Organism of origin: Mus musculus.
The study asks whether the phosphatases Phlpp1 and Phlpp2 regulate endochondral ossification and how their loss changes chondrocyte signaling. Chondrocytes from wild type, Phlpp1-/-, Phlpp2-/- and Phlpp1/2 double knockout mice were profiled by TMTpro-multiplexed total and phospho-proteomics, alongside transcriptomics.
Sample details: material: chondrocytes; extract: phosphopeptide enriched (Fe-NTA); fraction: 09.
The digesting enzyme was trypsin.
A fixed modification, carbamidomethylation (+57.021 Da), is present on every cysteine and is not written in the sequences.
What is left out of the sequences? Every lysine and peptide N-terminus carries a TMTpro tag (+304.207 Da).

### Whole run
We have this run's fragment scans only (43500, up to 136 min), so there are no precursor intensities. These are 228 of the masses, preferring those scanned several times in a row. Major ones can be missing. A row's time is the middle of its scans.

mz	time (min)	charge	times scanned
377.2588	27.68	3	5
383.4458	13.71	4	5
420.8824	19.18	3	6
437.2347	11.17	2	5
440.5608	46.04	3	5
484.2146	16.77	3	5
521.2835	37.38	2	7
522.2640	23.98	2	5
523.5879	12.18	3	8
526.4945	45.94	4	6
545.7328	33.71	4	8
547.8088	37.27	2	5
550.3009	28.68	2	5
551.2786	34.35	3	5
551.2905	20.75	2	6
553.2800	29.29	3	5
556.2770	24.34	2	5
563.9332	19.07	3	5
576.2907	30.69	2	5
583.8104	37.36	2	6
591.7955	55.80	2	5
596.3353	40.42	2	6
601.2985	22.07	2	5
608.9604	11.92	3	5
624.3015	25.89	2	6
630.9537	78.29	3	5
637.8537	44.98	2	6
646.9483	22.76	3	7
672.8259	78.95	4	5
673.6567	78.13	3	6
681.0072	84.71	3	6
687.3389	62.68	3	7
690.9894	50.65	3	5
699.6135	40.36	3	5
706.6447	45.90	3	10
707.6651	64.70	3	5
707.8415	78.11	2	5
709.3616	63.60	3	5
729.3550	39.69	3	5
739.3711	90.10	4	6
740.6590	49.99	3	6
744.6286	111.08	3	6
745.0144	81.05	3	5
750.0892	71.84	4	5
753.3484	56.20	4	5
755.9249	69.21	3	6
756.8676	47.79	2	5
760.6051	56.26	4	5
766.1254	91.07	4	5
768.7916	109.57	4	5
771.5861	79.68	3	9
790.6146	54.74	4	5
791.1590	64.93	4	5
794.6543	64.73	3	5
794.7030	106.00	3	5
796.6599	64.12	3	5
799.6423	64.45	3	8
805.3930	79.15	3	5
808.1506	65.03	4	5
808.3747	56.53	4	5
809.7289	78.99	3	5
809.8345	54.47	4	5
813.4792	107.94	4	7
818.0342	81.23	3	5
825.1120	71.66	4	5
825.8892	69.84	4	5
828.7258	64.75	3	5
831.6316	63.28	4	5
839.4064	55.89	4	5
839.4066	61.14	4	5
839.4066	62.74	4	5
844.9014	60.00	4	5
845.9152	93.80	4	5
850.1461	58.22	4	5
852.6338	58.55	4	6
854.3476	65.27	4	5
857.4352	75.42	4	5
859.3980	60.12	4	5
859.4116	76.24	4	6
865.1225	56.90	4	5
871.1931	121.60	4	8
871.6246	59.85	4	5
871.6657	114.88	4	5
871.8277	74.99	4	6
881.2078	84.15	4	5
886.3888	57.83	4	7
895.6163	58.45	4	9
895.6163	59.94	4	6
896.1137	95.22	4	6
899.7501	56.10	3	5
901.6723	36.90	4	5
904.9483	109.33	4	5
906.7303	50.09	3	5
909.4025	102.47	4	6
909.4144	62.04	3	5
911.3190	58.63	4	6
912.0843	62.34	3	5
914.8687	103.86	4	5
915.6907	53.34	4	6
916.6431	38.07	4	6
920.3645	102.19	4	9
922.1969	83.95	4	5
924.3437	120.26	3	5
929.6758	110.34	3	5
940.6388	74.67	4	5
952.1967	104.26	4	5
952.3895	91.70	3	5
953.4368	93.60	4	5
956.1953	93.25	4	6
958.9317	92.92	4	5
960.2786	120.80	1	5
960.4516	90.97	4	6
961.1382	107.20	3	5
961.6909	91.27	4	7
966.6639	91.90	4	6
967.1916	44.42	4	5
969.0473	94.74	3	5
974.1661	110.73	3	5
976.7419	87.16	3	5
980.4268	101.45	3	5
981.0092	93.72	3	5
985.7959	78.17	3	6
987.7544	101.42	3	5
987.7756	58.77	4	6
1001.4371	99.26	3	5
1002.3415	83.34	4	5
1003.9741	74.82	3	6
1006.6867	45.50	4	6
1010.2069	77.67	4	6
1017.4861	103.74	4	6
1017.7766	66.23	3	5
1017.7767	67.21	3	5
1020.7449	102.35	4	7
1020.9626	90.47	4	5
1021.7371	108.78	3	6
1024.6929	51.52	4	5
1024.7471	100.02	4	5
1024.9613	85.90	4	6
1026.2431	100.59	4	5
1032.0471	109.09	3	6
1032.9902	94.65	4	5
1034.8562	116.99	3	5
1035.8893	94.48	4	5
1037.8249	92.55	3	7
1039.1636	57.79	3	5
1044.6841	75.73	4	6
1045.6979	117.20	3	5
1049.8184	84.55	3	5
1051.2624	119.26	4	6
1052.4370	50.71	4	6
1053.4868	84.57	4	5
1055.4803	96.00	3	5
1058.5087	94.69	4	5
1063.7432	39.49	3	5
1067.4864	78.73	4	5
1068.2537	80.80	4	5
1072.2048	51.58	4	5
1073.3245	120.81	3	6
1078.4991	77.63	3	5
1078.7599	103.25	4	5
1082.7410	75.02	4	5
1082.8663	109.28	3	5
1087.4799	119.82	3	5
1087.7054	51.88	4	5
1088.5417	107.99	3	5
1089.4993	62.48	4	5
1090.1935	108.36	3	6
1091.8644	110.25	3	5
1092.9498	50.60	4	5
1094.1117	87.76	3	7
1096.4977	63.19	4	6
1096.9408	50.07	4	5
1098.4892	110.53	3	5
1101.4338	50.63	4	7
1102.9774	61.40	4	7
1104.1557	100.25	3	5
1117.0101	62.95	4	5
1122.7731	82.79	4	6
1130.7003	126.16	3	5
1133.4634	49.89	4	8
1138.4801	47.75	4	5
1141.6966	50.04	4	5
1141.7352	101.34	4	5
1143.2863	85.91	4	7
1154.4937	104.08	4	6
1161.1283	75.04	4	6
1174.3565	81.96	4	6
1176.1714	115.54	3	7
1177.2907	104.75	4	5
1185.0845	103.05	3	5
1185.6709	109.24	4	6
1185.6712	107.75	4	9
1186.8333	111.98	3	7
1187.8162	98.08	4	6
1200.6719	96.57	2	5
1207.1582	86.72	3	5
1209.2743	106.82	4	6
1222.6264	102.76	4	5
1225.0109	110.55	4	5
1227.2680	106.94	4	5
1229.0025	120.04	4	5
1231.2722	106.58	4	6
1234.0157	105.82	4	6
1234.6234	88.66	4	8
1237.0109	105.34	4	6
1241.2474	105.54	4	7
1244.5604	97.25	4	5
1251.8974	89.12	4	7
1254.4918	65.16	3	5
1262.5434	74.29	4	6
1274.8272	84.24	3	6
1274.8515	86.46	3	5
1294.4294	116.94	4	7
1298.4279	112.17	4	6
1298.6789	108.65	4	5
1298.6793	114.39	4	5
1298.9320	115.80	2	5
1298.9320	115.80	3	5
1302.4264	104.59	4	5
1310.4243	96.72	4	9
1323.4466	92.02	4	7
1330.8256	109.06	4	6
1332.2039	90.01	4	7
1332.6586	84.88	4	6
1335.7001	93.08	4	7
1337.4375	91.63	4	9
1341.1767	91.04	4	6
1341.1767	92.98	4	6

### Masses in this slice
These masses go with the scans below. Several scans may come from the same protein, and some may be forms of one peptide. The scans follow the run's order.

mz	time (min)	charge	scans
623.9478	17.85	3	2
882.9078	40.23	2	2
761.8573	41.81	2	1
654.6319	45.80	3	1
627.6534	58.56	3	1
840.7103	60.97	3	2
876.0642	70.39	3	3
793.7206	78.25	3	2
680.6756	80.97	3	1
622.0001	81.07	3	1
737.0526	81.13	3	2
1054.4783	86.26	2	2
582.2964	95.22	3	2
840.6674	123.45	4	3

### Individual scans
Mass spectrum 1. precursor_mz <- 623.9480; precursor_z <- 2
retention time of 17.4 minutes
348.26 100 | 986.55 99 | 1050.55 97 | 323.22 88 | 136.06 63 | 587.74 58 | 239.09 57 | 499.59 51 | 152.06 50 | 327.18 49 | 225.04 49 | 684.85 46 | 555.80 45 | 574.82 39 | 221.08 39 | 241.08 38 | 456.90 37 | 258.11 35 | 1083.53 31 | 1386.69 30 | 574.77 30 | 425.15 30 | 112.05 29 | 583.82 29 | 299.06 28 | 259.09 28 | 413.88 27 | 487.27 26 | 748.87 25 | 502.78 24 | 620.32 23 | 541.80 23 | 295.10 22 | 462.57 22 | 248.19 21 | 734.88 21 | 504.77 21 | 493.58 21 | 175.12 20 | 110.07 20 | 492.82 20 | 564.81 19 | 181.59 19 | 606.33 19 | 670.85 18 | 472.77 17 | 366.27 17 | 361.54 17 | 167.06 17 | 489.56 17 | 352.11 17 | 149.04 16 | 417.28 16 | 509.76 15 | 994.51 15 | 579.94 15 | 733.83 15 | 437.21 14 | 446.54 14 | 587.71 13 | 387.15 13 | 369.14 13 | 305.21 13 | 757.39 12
Annotated peaks: none
Rank 1: no confident match

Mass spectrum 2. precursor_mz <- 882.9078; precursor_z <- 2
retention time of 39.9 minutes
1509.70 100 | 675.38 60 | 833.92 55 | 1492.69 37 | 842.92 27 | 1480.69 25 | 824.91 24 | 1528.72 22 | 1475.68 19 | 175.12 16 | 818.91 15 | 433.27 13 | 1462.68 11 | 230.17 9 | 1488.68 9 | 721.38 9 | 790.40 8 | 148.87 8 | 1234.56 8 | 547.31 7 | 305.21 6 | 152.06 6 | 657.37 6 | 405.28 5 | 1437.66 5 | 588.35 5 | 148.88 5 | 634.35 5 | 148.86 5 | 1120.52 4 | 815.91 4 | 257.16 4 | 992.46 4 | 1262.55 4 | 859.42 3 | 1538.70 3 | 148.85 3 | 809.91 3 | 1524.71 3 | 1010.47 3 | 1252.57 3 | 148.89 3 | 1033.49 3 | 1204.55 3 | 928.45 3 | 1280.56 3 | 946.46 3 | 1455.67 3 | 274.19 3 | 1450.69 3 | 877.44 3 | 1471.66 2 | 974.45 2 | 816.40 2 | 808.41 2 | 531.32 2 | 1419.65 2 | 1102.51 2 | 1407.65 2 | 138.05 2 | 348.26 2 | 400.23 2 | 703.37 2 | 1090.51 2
Annotated peaks:
ion	m/z
y7	675.38
parent-98(2+)	833.92
y1	175.12
b1	433.27
b4	721.38
y8	790.40
y13-98	1234.56
b2	547.31
tag ion	305.21
y7-18	657.37
a1	405.28
y6	588.35
b3	634.35
y12-98	1120.52
y2-17	257.16
b7-98	992.46
y9-98	859.42
y11-98	1033.49
b11-98	1280.56
y10-98	946.46
y2	274.19
b6-98	877.44
b5	808.41
y5	531.32
b4-18	703.37
Rank 1: QNSSSS(+79.97)DSGGSIVR
Certainty: 0.90
Other contenders: QNSSSSDS(+79.97)GGSIVR - 0.05

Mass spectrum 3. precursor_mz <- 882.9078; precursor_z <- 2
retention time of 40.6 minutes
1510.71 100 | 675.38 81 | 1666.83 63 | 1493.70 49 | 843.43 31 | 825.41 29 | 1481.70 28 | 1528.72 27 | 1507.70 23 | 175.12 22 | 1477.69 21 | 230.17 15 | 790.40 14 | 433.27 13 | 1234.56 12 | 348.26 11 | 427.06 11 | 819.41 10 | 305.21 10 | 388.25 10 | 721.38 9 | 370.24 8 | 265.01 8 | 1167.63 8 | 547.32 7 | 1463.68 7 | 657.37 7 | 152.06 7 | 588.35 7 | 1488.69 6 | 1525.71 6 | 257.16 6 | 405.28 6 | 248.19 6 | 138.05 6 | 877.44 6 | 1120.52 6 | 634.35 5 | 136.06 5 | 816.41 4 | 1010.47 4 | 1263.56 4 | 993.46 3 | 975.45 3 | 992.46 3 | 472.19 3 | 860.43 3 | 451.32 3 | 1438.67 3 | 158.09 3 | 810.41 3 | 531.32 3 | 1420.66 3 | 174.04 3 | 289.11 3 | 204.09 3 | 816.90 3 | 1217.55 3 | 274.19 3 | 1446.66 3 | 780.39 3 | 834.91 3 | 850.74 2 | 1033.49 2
The same precursor as scan 2. A modification may sit on another residue here, which would move the fragments between the two sites. Recurring here: scan 2's b3, b4, y1, y2, y5, y6, y7 and y8.
Annotated peaks:
ion	m/z
y7	675.38
y1	175.12
y8	790.40
b1	433.27
y13-98	1234.56
tag ion	305.21
b4	721.38
b2	547.32
y7-18	657.37
y6	588.35
y2-17	257.16
a1	405.28
y9	877.44
y12-98	1120.52
b3	634.35
b7-98+i	993.46
b7-98	992.46
y1-17	158.09
y5	531.32
internal-NSS	289.11
y2	274.19
y11-98	1033.49
Rank 1: QNSSS(+79.97)SDSGGSIVR
Certainty: 0.55
Other contenders: QNSSSS(+79.97)DSGGSIVR - 0.40

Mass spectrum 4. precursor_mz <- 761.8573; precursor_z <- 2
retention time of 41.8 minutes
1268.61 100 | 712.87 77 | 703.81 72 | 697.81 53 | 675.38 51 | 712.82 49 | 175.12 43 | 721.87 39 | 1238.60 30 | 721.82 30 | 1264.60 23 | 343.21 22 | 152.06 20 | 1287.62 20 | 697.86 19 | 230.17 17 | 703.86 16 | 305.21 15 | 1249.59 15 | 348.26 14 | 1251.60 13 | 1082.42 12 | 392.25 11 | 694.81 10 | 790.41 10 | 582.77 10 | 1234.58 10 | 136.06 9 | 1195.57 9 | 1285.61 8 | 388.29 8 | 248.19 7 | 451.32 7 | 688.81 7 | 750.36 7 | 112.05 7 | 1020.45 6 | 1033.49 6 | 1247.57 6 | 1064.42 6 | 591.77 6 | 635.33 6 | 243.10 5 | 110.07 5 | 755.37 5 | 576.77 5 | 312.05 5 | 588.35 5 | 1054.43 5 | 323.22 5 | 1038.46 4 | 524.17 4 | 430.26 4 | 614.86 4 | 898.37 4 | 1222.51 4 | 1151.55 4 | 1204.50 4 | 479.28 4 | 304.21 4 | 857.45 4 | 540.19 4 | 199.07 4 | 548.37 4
Against scan 2, the neutral mass is about 242.10 Da lighter. The peaks in common include scan 2's y1, y6, y7 and y8. Shifted by that mass: that scan's b3 to 392.25 (b1 here), b4 to 479.28 (b2 here).
Annotated peaks:
ion	m/z
parent-98(2+)	712.87
y7	675.38
y1	175.12
tag ion	305.21
b1	392.25
y8	790.41
b5-98	750.36
y11-98	1033.49
b4-98	635.33
y6	588.35
b9-98	1038.46
b10-98	1151.55
b2	479.28
Rank 1: SSS(+79.97)SDSGGSIVR
Certainty: 0.50
Other contenders: SSSS(+79.97)DSGGSIVR - 0.45

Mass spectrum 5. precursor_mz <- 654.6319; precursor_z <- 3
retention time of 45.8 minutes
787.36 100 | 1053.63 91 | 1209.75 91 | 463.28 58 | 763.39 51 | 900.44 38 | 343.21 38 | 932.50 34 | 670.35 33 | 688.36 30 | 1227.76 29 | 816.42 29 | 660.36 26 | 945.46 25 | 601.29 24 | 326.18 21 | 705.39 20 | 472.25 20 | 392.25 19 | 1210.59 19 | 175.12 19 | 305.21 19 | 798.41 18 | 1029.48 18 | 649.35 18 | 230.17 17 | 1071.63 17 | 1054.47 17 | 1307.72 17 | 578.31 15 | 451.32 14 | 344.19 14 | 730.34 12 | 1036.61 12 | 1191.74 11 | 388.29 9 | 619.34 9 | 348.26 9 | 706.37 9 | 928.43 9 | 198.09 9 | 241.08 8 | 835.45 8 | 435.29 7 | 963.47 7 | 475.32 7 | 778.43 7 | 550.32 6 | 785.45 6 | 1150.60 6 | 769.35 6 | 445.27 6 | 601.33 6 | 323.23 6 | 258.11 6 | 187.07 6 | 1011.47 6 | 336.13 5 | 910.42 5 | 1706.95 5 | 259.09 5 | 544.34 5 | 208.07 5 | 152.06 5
Annotated peaks:
ion	m/z
y7	787.36
b2	463.28
y8	900.44
y3	343.21
y5	601.29
y3-17	326.18
y4	472.25
b1	392.25
y1	175.12
tag ion	305.21
y9	1029.48
y6	730.34
b4-98	619.34
b5-98	706.37
a2	435.29
b7-98	963.47
b3	550.32
y7-18	769.35
b2-18	445.27
y9-18	1011.47
Rank 1: SASS(+79.97)SQELGEEEPAR picked at isotope +1
Certainty: 0.70
Other contenders: SASSS(+79.97)QELGEEEPAR picked at isotope +1 - 0.25

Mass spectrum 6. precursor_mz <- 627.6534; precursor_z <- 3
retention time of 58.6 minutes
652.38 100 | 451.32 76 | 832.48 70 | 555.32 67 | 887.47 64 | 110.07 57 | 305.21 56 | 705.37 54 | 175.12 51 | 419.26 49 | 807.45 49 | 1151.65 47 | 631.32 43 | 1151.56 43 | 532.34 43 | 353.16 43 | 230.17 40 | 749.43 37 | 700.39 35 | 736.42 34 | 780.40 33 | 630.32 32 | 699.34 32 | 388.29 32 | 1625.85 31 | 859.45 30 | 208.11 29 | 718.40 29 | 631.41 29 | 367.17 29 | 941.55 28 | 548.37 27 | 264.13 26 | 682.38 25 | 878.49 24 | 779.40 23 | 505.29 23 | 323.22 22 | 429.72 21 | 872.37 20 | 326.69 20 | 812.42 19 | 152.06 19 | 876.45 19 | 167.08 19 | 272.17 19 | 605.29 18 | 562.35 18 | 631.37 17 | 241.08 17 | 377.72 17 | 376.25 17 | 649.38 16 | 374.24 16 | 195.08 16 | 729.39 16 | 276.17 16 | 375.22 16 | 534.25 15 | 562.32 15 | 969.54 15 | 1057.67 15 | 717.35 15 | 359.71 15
Annotated peaks:
ion	m/z
y6	652.38
y5	555.32
tag ion	305.21
y1	175.12
b6	807.45
y7	749.43
b5	736.42
b5-18	718.40
b7	878.49
y6(2+)	326.69
b3	562.35
b4-18	631.37
b4	649.38
y7(2+)	375.22
Rank 1: LGSSSAASS(+79.97)PPPPVSR
Certainty: 0.85
Other contenders: LGSSSAAS(+79.97)SPPPPVSR - 0.15

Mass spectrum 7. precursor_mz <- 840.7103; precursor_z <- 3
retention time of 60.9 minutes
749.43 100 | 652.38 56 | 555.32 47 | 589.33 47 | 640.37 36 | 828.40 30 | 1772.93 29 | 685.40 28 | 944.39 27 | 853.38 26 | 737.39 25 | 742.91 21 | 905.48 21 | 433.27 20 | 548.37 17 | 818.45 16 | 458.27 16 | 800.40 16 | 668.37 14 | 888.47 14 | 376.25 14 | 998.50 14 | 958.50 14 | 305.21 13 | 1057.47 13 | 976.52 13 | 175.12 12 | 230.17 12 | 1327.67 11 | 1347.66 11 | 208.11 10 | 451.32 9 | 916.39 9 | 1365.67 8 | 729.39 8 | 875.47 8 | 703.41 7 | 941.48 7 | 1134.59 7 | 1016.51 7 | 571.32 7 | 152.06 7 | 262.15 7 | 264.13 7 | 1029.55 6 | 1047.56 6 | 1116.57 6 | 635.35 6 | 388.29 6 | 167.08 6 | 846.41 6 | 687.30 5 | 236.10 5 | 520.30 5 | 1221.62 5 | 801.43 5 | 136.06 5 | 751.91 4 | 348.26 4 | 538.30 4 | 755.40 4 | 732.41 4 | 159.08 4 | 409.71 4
Against scan 6, the neutral mass is about 639.17 Da heavier. The peaks in common include scan 6's y1, y5, y6 and y7.
Annotated peaks:
ion	m/z
y7	749.43
y6	652.38
y5	555.32
b4-98	589.33
b6	944.39
y9-98	905.48
b2	433.27
y8-98	818.45
y4	458.27
b1	376.25
tag ion	305.21
b7	1057.47
y10-98	976.52
y1	175.12
a6	916.39
y15-98	1365.67
y12-98	1134.59
b8-98	1016.51
y2	262.15
y11-98	1047.56
y6-17	635.35
b6-98	846.41
b4	687.30
b3	520.30
y13-98	1221.62
a1	348.26
y5-17	538.30
y7-17	732.41
internal-SA	159.08
Rank 1: AGSS(+79.97)PCLGSSSAASS(+79.97)PPPPVSR
Certainty: 0.95

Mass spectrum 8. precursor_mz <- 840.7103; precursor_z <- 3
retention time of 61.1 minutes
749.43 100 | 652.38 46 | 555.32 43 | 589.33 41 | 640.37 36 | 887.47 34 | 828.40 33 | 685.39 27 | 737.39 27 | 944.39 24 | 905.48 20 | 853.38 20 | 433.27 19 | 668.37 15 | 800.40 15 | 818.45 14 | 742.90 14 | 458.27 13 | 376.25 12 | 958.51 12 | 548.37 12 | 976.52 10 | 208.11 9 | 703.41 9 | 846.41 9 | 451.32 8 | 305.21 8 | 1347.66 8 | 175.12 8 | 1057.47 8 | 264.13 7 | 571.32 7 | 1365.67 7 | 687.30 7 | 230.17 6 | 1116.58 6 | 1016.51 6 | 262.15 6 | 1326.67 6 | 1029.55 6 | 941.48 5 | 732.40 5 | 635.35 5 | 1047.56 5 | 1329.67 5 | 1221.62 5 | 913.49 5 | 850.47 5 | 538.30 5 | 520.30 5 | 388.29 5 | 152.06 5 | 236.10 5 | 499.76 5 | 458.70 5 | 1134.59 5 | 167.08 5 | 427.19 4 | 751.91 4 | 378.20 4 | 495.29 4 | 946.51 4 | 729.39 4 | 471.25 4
The same precursor as scan 7 and at about the same time. Shared peaks include scan 7's b6, b7, y1, y2, y4, y5, y6 and y7.
Annotated peaks:
ion	m/z
y7	749.43
y6	652.38
y5	555.32
b4-98	589.33
b6	944.39
y9-98	905.48
b2	433.27
y8-98	818.45
y4	458.27
b1	376.25
y10-98	976.52
b6-98	846.41
tag ion	305.21
y1	175.12
b7	1057.47
y15-98	1365.67
b4	687.30
b8-98	1016.51
y2	262.15
y7-17	732.40
y6-17	635.35
y11-98	1047.56
y13-98	1221.62
y5-17	538.30
b3	520.30
y12-98	1134.59
Rank 1: AGSS(+79.97)PCLGSSSAASS(+79.97)PPPPVSR
Certainty: 0.95

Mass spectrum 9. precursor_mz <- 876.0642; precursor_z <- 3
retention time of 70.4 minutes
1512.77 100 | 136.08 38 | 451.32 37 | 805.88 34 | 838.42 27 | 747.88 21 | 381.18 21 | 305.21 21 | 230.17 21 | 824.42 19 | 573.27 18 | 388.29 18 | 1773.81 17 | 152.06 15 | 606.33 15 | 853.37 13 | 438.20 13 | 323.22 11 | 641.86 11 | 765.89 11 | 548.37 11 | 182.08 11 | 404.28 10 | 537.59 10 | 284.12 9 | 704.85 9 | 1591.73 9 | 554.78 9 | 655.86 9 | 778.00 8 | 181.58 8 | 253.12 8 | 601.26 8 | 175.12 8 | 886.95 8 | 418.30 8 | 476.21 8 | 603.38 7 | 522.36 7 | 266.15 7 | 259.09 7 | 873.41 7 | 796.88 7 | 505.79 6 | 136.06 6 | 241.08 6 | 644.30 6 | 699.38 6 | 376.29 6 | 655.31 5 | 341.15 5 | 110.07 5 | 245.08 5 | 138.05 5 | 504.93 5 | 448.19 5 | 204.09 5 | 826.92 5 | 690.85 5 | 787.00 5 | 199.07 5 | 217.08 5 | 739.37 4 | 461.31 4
Annotated peaks:
ion	m/z
b11-98	1512.77
imm Y	136.08
b11(2+)	805.88
b12-98(2+)	838.42
internal-PPAD	381.18
tag ion	305.21
b12	1773.81
b8-98(2+)	606.33
y8	853.37
internal-PPADG	438.20
y1	182.08
internal-PAD	284.12
b9(2+)	704.85
b6(2+)	554.78
b9-98(2+)	655.86
y2	253.12
internal-PPADGY	601.26
b13-98(2+)	886.95
internal-PPA	266.15
b11-18(2+)	796.88
b6-98(2+)	505.79
b10-98(2+)	699.38
b8(2+)	655.31
internal-PADG	341.15
imm H	110.07
b1	461.31
Rank 1: RLST(+79.97)EHSNVSDYPPADGYAY
Certainty: 0.50
Other contenders: RLS(+79.97)TEHSNVSDYPPADGYAY - 0.45

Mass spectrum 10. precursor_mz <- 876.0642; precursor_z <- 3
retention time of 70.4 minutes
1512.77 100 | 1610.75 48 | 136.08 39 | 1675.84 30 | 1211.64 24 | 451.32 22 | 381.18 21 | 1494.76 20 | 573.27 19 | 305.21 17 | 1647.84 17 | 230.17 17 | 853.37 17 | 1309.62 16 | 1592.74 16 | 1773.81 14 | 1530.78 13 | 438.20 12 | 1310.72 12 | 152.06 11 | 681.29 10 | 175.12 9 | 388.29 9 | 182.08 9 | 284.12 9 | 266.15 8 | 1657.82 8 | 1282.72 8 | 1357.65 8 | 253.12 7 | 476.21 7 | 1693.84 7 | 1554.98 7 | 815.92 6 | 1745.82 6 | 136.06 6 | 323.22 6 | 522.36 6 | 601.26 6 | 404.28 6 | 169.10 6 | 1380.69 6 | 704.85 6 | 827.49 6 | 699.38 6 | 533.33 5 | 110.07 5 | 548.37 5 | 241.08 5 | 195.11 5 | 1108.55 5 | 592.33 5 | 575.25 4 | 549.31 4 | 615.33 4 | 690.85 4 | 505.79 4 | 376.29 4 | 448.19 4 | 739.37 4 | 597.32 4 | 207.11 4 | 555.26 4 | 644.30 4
Annotated peaks:
ion	m/z
b11-98	1512.77
b11	1610.75
imm Y	136.08
b12-98	1675.84
b8-98	1211.64
internal-PPAD	381.18
tag ion	305.21
y8	853.37
b8	1309.62
b11-18	1592.74
b12	1773.81
internal-PPADG	438.20
b9-98	1310.72
y1	182.08
internal-PAD	284.12
internal-PPA	266.15
y2	253.12
a12	1745.82
internal-PPADGY	601.26
internal-PA	169.10
b9(2+)	704.85
b10-98(2+)	699.38
imm H	110.07
internal-PP	195.11
b6	1108.55
internal-PADGYA	575.25
b7-98(2+)	549.31
b6-98(2+)	505.79
Rank 1: RLST(+79.97)EHSNVSDYPPADGYAY
Certainty: 0.60
Other contenders: RLS(+79.97)TEHSNVSDYPPADGYAY - 0.30

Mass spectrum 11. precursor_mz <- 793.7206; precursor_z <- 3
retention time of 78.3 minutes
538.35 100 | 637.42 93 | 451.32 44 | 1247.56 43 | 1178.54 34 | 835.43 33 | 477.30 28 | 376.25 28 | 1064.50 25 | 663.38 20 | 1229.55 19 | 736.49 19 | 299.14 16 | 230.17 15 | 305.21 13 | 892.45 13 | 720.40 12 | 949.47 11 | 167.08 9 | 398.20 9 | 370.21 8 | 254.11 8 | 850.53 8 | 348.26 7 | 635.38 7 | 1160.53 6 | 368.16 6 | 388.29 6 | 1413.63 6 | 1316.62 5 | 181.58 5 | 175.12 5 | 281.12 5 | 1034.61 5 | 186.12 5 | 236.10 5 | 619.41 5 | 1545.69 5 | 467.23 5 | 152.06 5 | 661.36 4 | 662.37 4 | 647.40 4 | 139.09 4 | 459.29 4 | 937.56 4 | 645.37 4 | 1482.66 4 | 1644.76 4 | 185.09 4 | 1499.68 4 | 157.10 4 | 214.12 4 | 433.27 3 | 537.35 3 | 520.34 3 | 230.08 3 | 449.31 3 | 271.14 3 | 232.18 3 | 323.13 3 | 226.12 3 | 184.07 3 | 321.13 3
Annotated peaks:
ion	m/z
y2	538.35
y3	637.42
y1	451.32
b10-98	1247.56
b9	1178.54
b5	835.43
b2	477.30
b1	376.25
b8	1064.50
b3	663.38
y4	736.49
internal-PSN	299.14
tag ion	305.21
b6	892.45
b4	720.40
b7	949.47
internal-PS-18	167.08
internal-PSNV	398.20
y5	850.53
a1	348.26
a3	635.38
b9-18	1160.53
internal-PSN-18	281.12
y7	1034.61
internal-NV-28	186.12
y3-18	619.41
b13-98	1545.69
b2-18	459.29
y6	937.56
b3-18	645.37
b14-98	1644.76
internal-PS	185.09
internal-PS-28	157.10
internal-NV	214.12
y2-18	520.34
internal-DN	230.08
a2	449.31
Rank 1: ATWGDGGDNS(+79.97)PSNVVSK
Certainty: 0.99

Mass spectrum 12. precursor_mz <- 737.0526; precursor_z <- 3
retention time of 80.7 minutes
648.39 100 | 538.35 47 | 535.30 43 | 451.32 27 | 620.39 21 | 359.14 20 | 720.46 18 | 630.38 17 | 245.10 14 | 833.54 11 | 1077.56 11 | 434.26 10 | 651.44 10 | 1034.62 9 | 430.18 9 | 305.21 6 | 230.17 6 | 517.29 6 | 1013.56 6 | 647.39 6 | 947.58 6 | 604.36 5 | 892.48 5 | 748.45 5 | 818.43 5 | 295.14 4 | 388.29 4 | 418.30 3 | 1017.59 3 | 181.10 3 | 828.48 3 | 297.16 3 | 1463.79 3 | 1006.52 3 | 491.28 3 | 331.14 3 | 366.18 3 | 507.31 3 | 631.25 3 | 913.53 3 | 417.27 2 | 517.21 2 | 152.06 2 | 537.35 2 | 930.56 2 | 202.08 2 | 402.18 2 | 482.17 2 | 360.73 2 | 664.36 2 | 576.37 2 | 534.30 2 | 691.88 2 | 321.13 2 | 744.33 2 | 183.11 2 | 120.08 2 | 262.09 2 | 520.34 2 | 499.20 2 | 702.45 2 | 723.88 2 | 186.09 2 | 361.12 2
Annotated peaks:
ion	m/z
b3	648.39
y2	538.35
b2	535.30
y1	451.32
a3	620.39
internal-PM(+15.99)N	359.14
y4-98	720.46
b3-18	630.38
internal-PM(+15.99)	245.10
y5-98	833.54
b7	1077.56
b1	434.26
y3	651.44
y7-98	1034.62
internal-PM(+15.99)NA	430.18
tag ion	305.21
b2-18	517.29
b7-64	1013.56
y6-98	947.58
b5	892.48
y4	818.43
b5-64	828.48
y11-98	1463.79
b6	1006.52
a2	507.31
internal-PM(+15.99)NASN	631.25
y5-98(2+)	417.27
internal-PM(+15.99)NAS	517.21
internal-SN	202.08
y4-98(2+)	360.73
internal-M(+15.99)N	262.09
y2-18	520.34
internal-NA	186.09
Rank 1: ETIPM(+15.99)NASNLS(+79.97)LSK
Certainty: 0.99

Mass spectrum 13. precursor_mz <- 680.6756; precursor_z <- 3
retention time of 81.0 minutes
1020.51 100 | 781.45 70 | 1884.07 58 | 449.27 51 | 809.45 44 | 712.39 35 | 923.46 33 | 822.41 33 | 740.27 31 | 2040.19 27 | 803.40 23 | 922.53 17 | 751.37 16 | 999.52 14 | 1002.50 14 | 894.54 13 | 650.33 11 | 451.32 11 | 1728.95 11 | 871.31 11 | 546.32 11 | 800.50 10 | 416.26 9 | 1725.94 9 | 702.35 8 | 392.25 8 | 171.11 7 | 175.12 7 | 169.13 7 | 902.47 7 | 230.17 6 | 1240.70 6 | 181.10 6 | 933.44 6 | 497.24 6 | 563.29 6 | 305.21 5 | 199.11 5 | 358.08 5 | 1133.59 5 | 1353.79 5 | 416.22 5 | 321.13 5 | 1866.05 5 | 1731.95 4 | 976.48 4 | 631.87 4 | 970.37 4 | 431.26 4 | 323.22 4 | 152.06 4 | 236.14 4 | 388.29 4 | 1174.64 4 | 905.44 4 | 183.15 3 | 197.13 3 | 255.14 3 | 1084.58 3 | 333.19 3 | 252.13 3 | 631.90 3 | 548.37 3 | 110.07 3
Annotated peaks:
ion	m/z
b7	1020.51
b2	449.27
b6-98	809.45
b5-98	712.39
y9	923.46
y8	822.41
b7-98	922.53
y7	751.37
b7-18	1002.50
y6	650.33
b3	546.32
b1	392.25
internal-PT-28	171.11
y1	175.12
internal-PT-18	181.10
y5	563.29
tag ion	305.21
internal-PT	199.11
y11	1133.59
y4	416.22
b2-18	431.26
y9-18	905.44
y2-17	255.14
internal-GPP	252.13
Rank 1: SGPPS(+79.97)PLPTATSFSGPR
Certainty: 0.99

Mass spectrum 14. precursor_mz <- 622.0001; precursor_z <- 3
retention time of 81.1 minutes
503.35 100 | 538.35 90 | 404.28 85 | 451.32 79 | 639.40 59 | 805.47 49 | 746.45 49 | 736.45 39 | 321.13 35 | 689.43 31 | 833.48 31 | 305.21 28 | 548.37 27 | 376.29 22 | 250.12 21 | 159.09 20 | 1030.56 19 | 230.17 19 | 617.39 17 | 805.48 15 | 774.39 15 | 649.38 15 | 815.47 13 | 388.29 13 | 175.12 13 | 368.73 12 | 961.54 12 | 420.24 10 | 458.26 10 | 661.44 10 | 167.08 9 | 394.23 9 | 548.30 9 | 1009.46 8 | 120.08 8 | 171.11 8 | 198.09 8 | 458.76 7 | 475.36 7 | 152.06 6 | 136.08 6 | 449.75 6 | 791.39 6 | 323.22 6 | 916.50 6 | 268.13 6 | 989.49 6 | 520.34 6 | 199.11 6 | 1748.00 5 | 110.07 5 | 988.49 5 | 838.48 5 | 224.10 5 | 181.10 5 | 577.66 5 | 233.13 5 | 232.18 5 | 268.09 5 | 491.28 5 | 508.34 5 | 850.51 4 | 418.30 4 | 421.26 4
Annotated peaks:
ion	m/z
b2	503.35
y2	538.35
b1	404.28
y1	451.32
y3	639.40
y5-98	805.47
b4	746.45
y4	736.45
b3	689.43
b5	833.48
tag ion	305.21
a1	376.29
imm W	159.09
b7-98	1030.56
b5-18	815.47
y4(2+)	368.73
b6	961.54
a3	661.44
internal-PT-28	171.11
a2	475.36
y2-18	520.34
internal-PT	199.11
internal-PT-18	181.10
Rank 1: VVWGSQS(+79.97)PTSK
Certainty: 0.99

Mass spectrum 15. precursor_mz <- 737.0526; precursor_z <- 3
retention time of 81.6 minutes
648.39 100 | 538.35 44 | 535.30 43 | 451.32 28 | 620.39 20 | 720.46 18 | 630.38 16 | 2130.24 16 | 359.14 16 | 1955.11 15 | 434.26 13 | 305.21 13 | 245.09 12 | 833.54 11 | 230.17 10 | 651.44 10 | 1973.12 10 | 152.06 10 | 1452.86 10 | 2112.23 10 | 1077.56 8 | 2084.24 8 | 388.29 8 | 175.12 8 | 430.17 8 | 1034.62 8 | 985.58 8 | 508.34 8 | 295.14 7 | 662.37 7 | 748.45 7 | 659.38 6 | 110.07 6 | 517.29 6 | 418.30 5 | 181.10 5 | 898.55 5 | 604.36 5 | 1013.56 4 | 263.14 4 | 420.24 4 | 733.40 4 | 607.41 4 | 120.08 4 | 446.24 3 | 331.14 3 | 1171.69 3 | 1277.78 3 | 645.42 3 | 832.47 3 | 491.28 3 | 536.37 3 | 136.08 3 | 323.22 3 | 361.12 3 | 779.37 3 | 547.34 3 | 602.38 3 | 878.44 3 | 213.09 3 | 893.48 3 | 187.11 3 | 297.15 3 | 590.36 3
The same precursor as scan 12. Recurring here: that scan's b1, b2, b3, b7, y1, y2 and y3.
Annotated peaks:
ion	m/z
b3	648.39
y2	538.35
b2	535.30
y1	451.32
a3	620.39
y4-98	720.46
b3-18	630.38
internal-PM(+15.99)N	359.14
b1	434.26
tag ion	305.21
internal-PM(+15.99)	245.09
y5-98	833.54
y3	651.44
b7	1077.56
internal-PM(+15.99)NA	430.17
y7-98	1034.62
b2-18	517.29
b7-64	1013.56
Rank 1: ETIPM(+15.99)NASNLS(+79.97)LSK
Certainty: 0.98

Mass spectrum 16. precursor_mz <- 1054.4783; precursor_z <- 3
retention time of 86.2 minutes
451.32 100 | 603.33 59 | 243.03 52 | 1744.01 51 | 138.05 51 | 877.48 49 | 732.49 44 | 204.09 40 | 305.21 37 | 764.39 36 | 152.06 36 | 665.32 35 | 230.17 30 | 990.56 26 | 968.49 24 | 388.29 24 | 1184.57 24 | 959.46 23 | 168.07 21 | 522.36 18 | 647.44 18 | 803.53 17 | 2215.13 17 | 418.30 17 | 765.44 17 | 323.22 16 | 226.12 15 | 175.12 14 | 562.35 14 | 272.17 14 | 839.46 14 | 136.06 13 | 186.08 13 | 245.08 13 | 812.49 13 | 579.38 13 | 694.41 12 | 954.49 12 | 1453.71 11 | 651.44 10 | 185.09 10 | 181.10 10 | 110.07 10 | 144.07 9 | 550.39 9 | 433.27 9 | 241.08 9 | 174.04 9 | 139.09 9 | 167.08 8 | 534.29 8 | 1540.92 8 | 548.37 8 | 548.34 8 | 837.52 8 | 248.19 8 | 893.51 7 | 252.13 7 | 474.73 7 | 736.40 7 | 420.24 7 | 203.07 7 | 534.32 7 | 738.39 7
Annotated peaks:
ion	m/z
y1	451.32
b5	877.48
tag ion	305.21
b4	764.39
b3	665.32
b6	990.56
y4	765.44
y2-17	562.35
y2	579.38
y3	694.41
b2	534.29
y5	893.51
a4	736.40
b1	420.24
Rank 1: DNMVLIDS(+79.97)DDESDSGMASQADQK picked at isotope +2
Certainty: 0.45
Other contenders: DNMVLIDSDDESDSGMAS(+79.97)QADQK picked at isotope +2 - 0.40; DNMVLIDSDDES(+79.97)DSGMASQADQK picked at isotope +2 - 0.05; DNMVLIDSDDESDS(+79.97)GMASQADQK picked at isotope +2 - 0.05

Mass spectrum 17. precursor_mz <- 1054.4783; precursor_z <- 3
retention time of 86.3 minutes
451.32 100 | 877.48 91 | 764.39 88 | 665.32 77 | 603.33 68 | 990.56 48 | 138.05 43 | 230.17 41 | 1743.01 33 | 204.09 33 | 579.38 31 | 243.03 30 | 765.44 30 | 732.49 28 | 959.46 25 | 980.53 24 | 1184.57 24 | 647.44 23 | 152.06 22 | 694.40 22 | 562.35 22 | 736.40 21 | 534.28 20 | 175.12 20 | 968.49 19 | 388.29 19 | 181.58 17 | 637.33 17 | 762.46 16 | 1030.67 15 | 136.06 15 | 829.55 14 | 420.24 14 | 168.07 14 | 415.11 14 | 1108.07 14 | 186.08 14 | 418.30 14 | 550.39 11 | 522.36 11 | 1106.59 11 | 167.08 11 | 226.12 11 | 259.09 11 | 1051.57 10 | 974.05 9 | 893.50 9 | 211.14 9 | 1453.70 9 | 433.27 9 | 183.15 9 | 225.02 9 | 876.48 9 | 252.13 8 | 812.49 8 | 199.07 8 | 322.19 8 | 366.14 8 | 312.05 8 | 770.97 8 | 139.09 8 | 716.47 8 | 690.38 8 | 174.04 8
Annotated peaks:
ion	m/z
y1	451.32
b5	877.48
b4	764.39
b3	665.32
b6	990.56
y2	579.38
y4	765.44
y6	980.53
y3	694.40
y2-17	562.35
a4	736.40
b2	534.28
a3	637.33
b1	420.24
y7	1051.57
y5	893.50
y5-17	876.48
Rank 1: DNMVLIDS(+79.97)DDESDSGMASQADQK picked at isotope +2
Certainty: 0.70
Other contenders: DNMVLIDSDDES(+79.97)DSGMASQADQK picked at isotope +2 - 0.15; DNMVLIDSDDESDS(+79.97)GMASQADQK picked at isotope +2 - 0.15

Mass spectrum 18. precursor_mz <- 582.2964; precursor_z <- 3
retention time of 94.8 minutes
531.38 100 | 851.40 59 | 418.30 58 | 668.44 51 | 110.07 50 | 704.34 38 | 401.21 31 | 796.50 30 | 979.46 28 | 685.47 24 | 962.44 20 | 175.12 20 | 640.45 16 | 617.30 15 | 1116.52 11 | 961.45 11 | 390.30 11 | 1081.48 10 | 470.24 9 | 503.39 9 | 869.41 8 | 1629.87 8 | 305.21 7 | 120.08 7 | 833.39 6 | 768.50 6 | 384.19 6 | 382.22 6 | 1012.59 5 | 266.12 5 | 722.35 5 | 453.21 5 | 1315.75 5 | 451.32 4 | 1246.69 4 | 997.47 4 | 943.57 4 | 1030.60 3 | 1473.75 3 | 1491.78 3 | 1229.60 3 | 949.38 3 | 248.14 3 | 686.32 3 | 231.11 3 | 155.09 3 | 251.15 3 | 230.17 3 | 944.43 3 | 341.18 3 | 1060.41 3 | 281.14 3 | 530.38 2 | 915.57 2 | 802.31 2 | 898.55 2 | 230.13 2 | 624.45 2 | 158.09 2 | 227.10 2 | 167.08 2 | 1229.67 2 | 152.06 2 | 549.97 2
Annotated peaks:
ion	m/z
b2	531.38
y7-98	851.40
b1	418.30
b3	668.44
imm H	110.07
y6-98	704.34
y3	401.21
b4	796.50
y8-98	979.46
y1	175.12
a3	640.45
y5-98	617.30
y9-98	1116.52
a1	390.30
y4-98	470.24
a2	503.39
tag ion	305.21
imm F	120.08
a4	768.50
y3-17	384.19
b6-18	1012.59
internal-HQ	266.12
b8-98	1246.69
b5	943.57
b6	1030.60
y10-98	1229.60
y7	949.38
internal-LH	251.15
y8-17	1060.41
a5	915.57
y6	802.31
y1-17	158.09
internal-PE	227.10
Rank 1: LLHQFSFS(+79.97)PER
Certainty: 0.99

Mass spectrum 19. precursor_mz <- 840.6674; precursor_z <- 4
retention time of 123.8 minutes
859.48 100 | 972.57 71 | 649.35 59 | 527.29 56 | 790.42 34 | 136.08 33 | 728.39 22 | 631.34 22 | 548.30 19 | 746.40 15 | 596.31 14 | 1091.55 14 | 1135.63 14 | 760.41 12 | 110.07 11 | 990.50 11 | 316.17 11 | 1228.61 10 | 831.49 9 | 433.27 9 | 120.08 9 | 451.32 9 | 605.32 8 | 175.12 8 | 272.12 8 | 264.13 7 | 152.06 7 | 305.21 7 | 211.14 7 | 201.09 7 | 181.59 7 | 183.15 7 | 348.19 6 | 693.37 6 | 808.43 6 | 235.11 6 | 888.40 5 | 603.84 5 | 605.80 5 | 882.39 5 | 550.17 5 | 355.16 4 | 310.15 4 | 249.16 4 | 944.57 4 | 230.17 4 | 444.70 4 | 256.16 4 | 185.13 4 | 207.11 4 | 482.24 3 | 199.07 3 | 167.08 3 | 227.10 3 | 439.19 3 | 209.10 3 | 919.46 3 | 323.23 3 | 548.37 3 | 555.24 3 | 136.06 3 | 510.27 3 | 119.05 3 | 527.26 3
Annotated peaks:
ion	m/z
b5	859.48
b6	972.57
b3	649.35
y5	527.29
y8-98	790.42
imm Y	136.08
b4-18	728.39
b3-18	631.34
b2	548.30
b4	746.40
y6-98	596.31
y11-98	1091.55
b7	1135.63
imm H	110.07
y10-98	990.50
y12-98	1228.61
a5	831.49
b1	433.27
y1	175.12
internal-AAE	272.12
tag ion	305.21
internal-PL	211.14
internal-AE	201.09
internal-PL-28	183.15
internal-LYA	348.19
y7-98	693.37
internal-YA	235.11
y8	888.40
internal-TAH	310.15
a6	944.57
y8(2+)	444.70
internal-ALA	256.16
internal-AL	185.13
y4-17(2+)	207.11
internal-EP	227.10
internal-HTAE	439.19
internal-AH	209.10
y9-98	919.46
y5-17	510.27
Rank 1: QDTPLLYALAAEAEATAHTAEPPS(+79.97)PPASR
Certainty: 0.99

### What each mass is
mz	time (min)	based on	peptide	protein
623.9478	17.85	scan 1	unassigned	-
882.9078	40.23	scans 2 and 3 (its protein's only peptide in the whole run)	QNSSSS(+79.97)DSGGSIVR (site uncertain)	Eps8 (rests on one peptide)
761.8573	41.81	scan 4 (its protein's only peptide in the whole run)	SSS(+79.97)SDSGGSIVR (site uncertain)	Eps8 (rests on one peptide)
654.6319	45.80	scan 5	SASS(+79.97)SQELGEEEPAR picked at isotope +1 (site uncertain)	Shroom1
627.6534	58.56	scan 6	LGSSSAASS(+79.97)PPPPVSR (site uncertain)	Srcap
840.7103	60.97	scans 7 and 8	AGSS(+79.97)PCLGSSSAASS(+79.97)PPPPVSR	Srcap
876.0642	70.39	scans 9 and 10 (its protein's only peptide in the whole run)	RLST(+79.97)EHSNVSDYPPADGYAY (site uncertain)	Eps8 (rests on one peptide)
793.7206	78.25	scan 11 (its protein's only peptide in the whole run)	ATWGDGGDNS(+79.97)PSNVVSK	Snap23 (rests on one peptide)
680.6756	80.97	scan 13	SGPPS(+79.97)PLPTATSFSGPR	Srcap
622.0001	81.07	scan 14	VVWGSQS(+79.97)PTSK	Shroom1
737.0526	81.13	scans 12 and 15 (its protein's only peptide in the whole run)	ETIPM(+15.99)NASNLS(+79.97)LSK	Fas (rests on one peptide)
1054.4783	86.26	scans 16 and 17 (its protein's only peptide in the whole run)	DNMVLIDS(+79.97)DDESDSGMASQADQK picked at isotope +2 (site uncertain)	Anapc2 (rests on one peptide)
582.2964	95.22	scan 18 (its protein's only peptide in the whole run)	LLHQFSFS(+79.97)PER	Anapc2 (rests on one peptide)
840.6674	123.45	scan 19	QDTPLLYALAAEAEATAHTAEPPS(+79.97)PPASR	Shroom1

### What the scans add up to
- Scans 2, 3, 4, 9 and 10: 3 peptides of Epidermal growth factor receptor kinase substrate 8 (Eps8, Q08509). These scans cover residues 473-492 and 656-669 of its 821 residues.
- Scans 5, 14 and 19: 3 peptides of Protein Shroom1 (Shroom1, Q5SX79). These scans cover residues 65-75, 110-138 and 186-200 of its 823 residues.
- Scans 6, 7, 8 and 13: 3 peptides of Snf2-related CREBBP activator protein (Srcap, A0A087WQ44). These scans cover residues 260-281 and 1855-1871 of its 3271 residues.
- Scans 16, 17 and 18: 2 peptides of Anaphase-promoting complex subunit 2 (Anapc2, Q8BZQ7). These scans cover residues 542-552 and 740-762 of its 837 residues.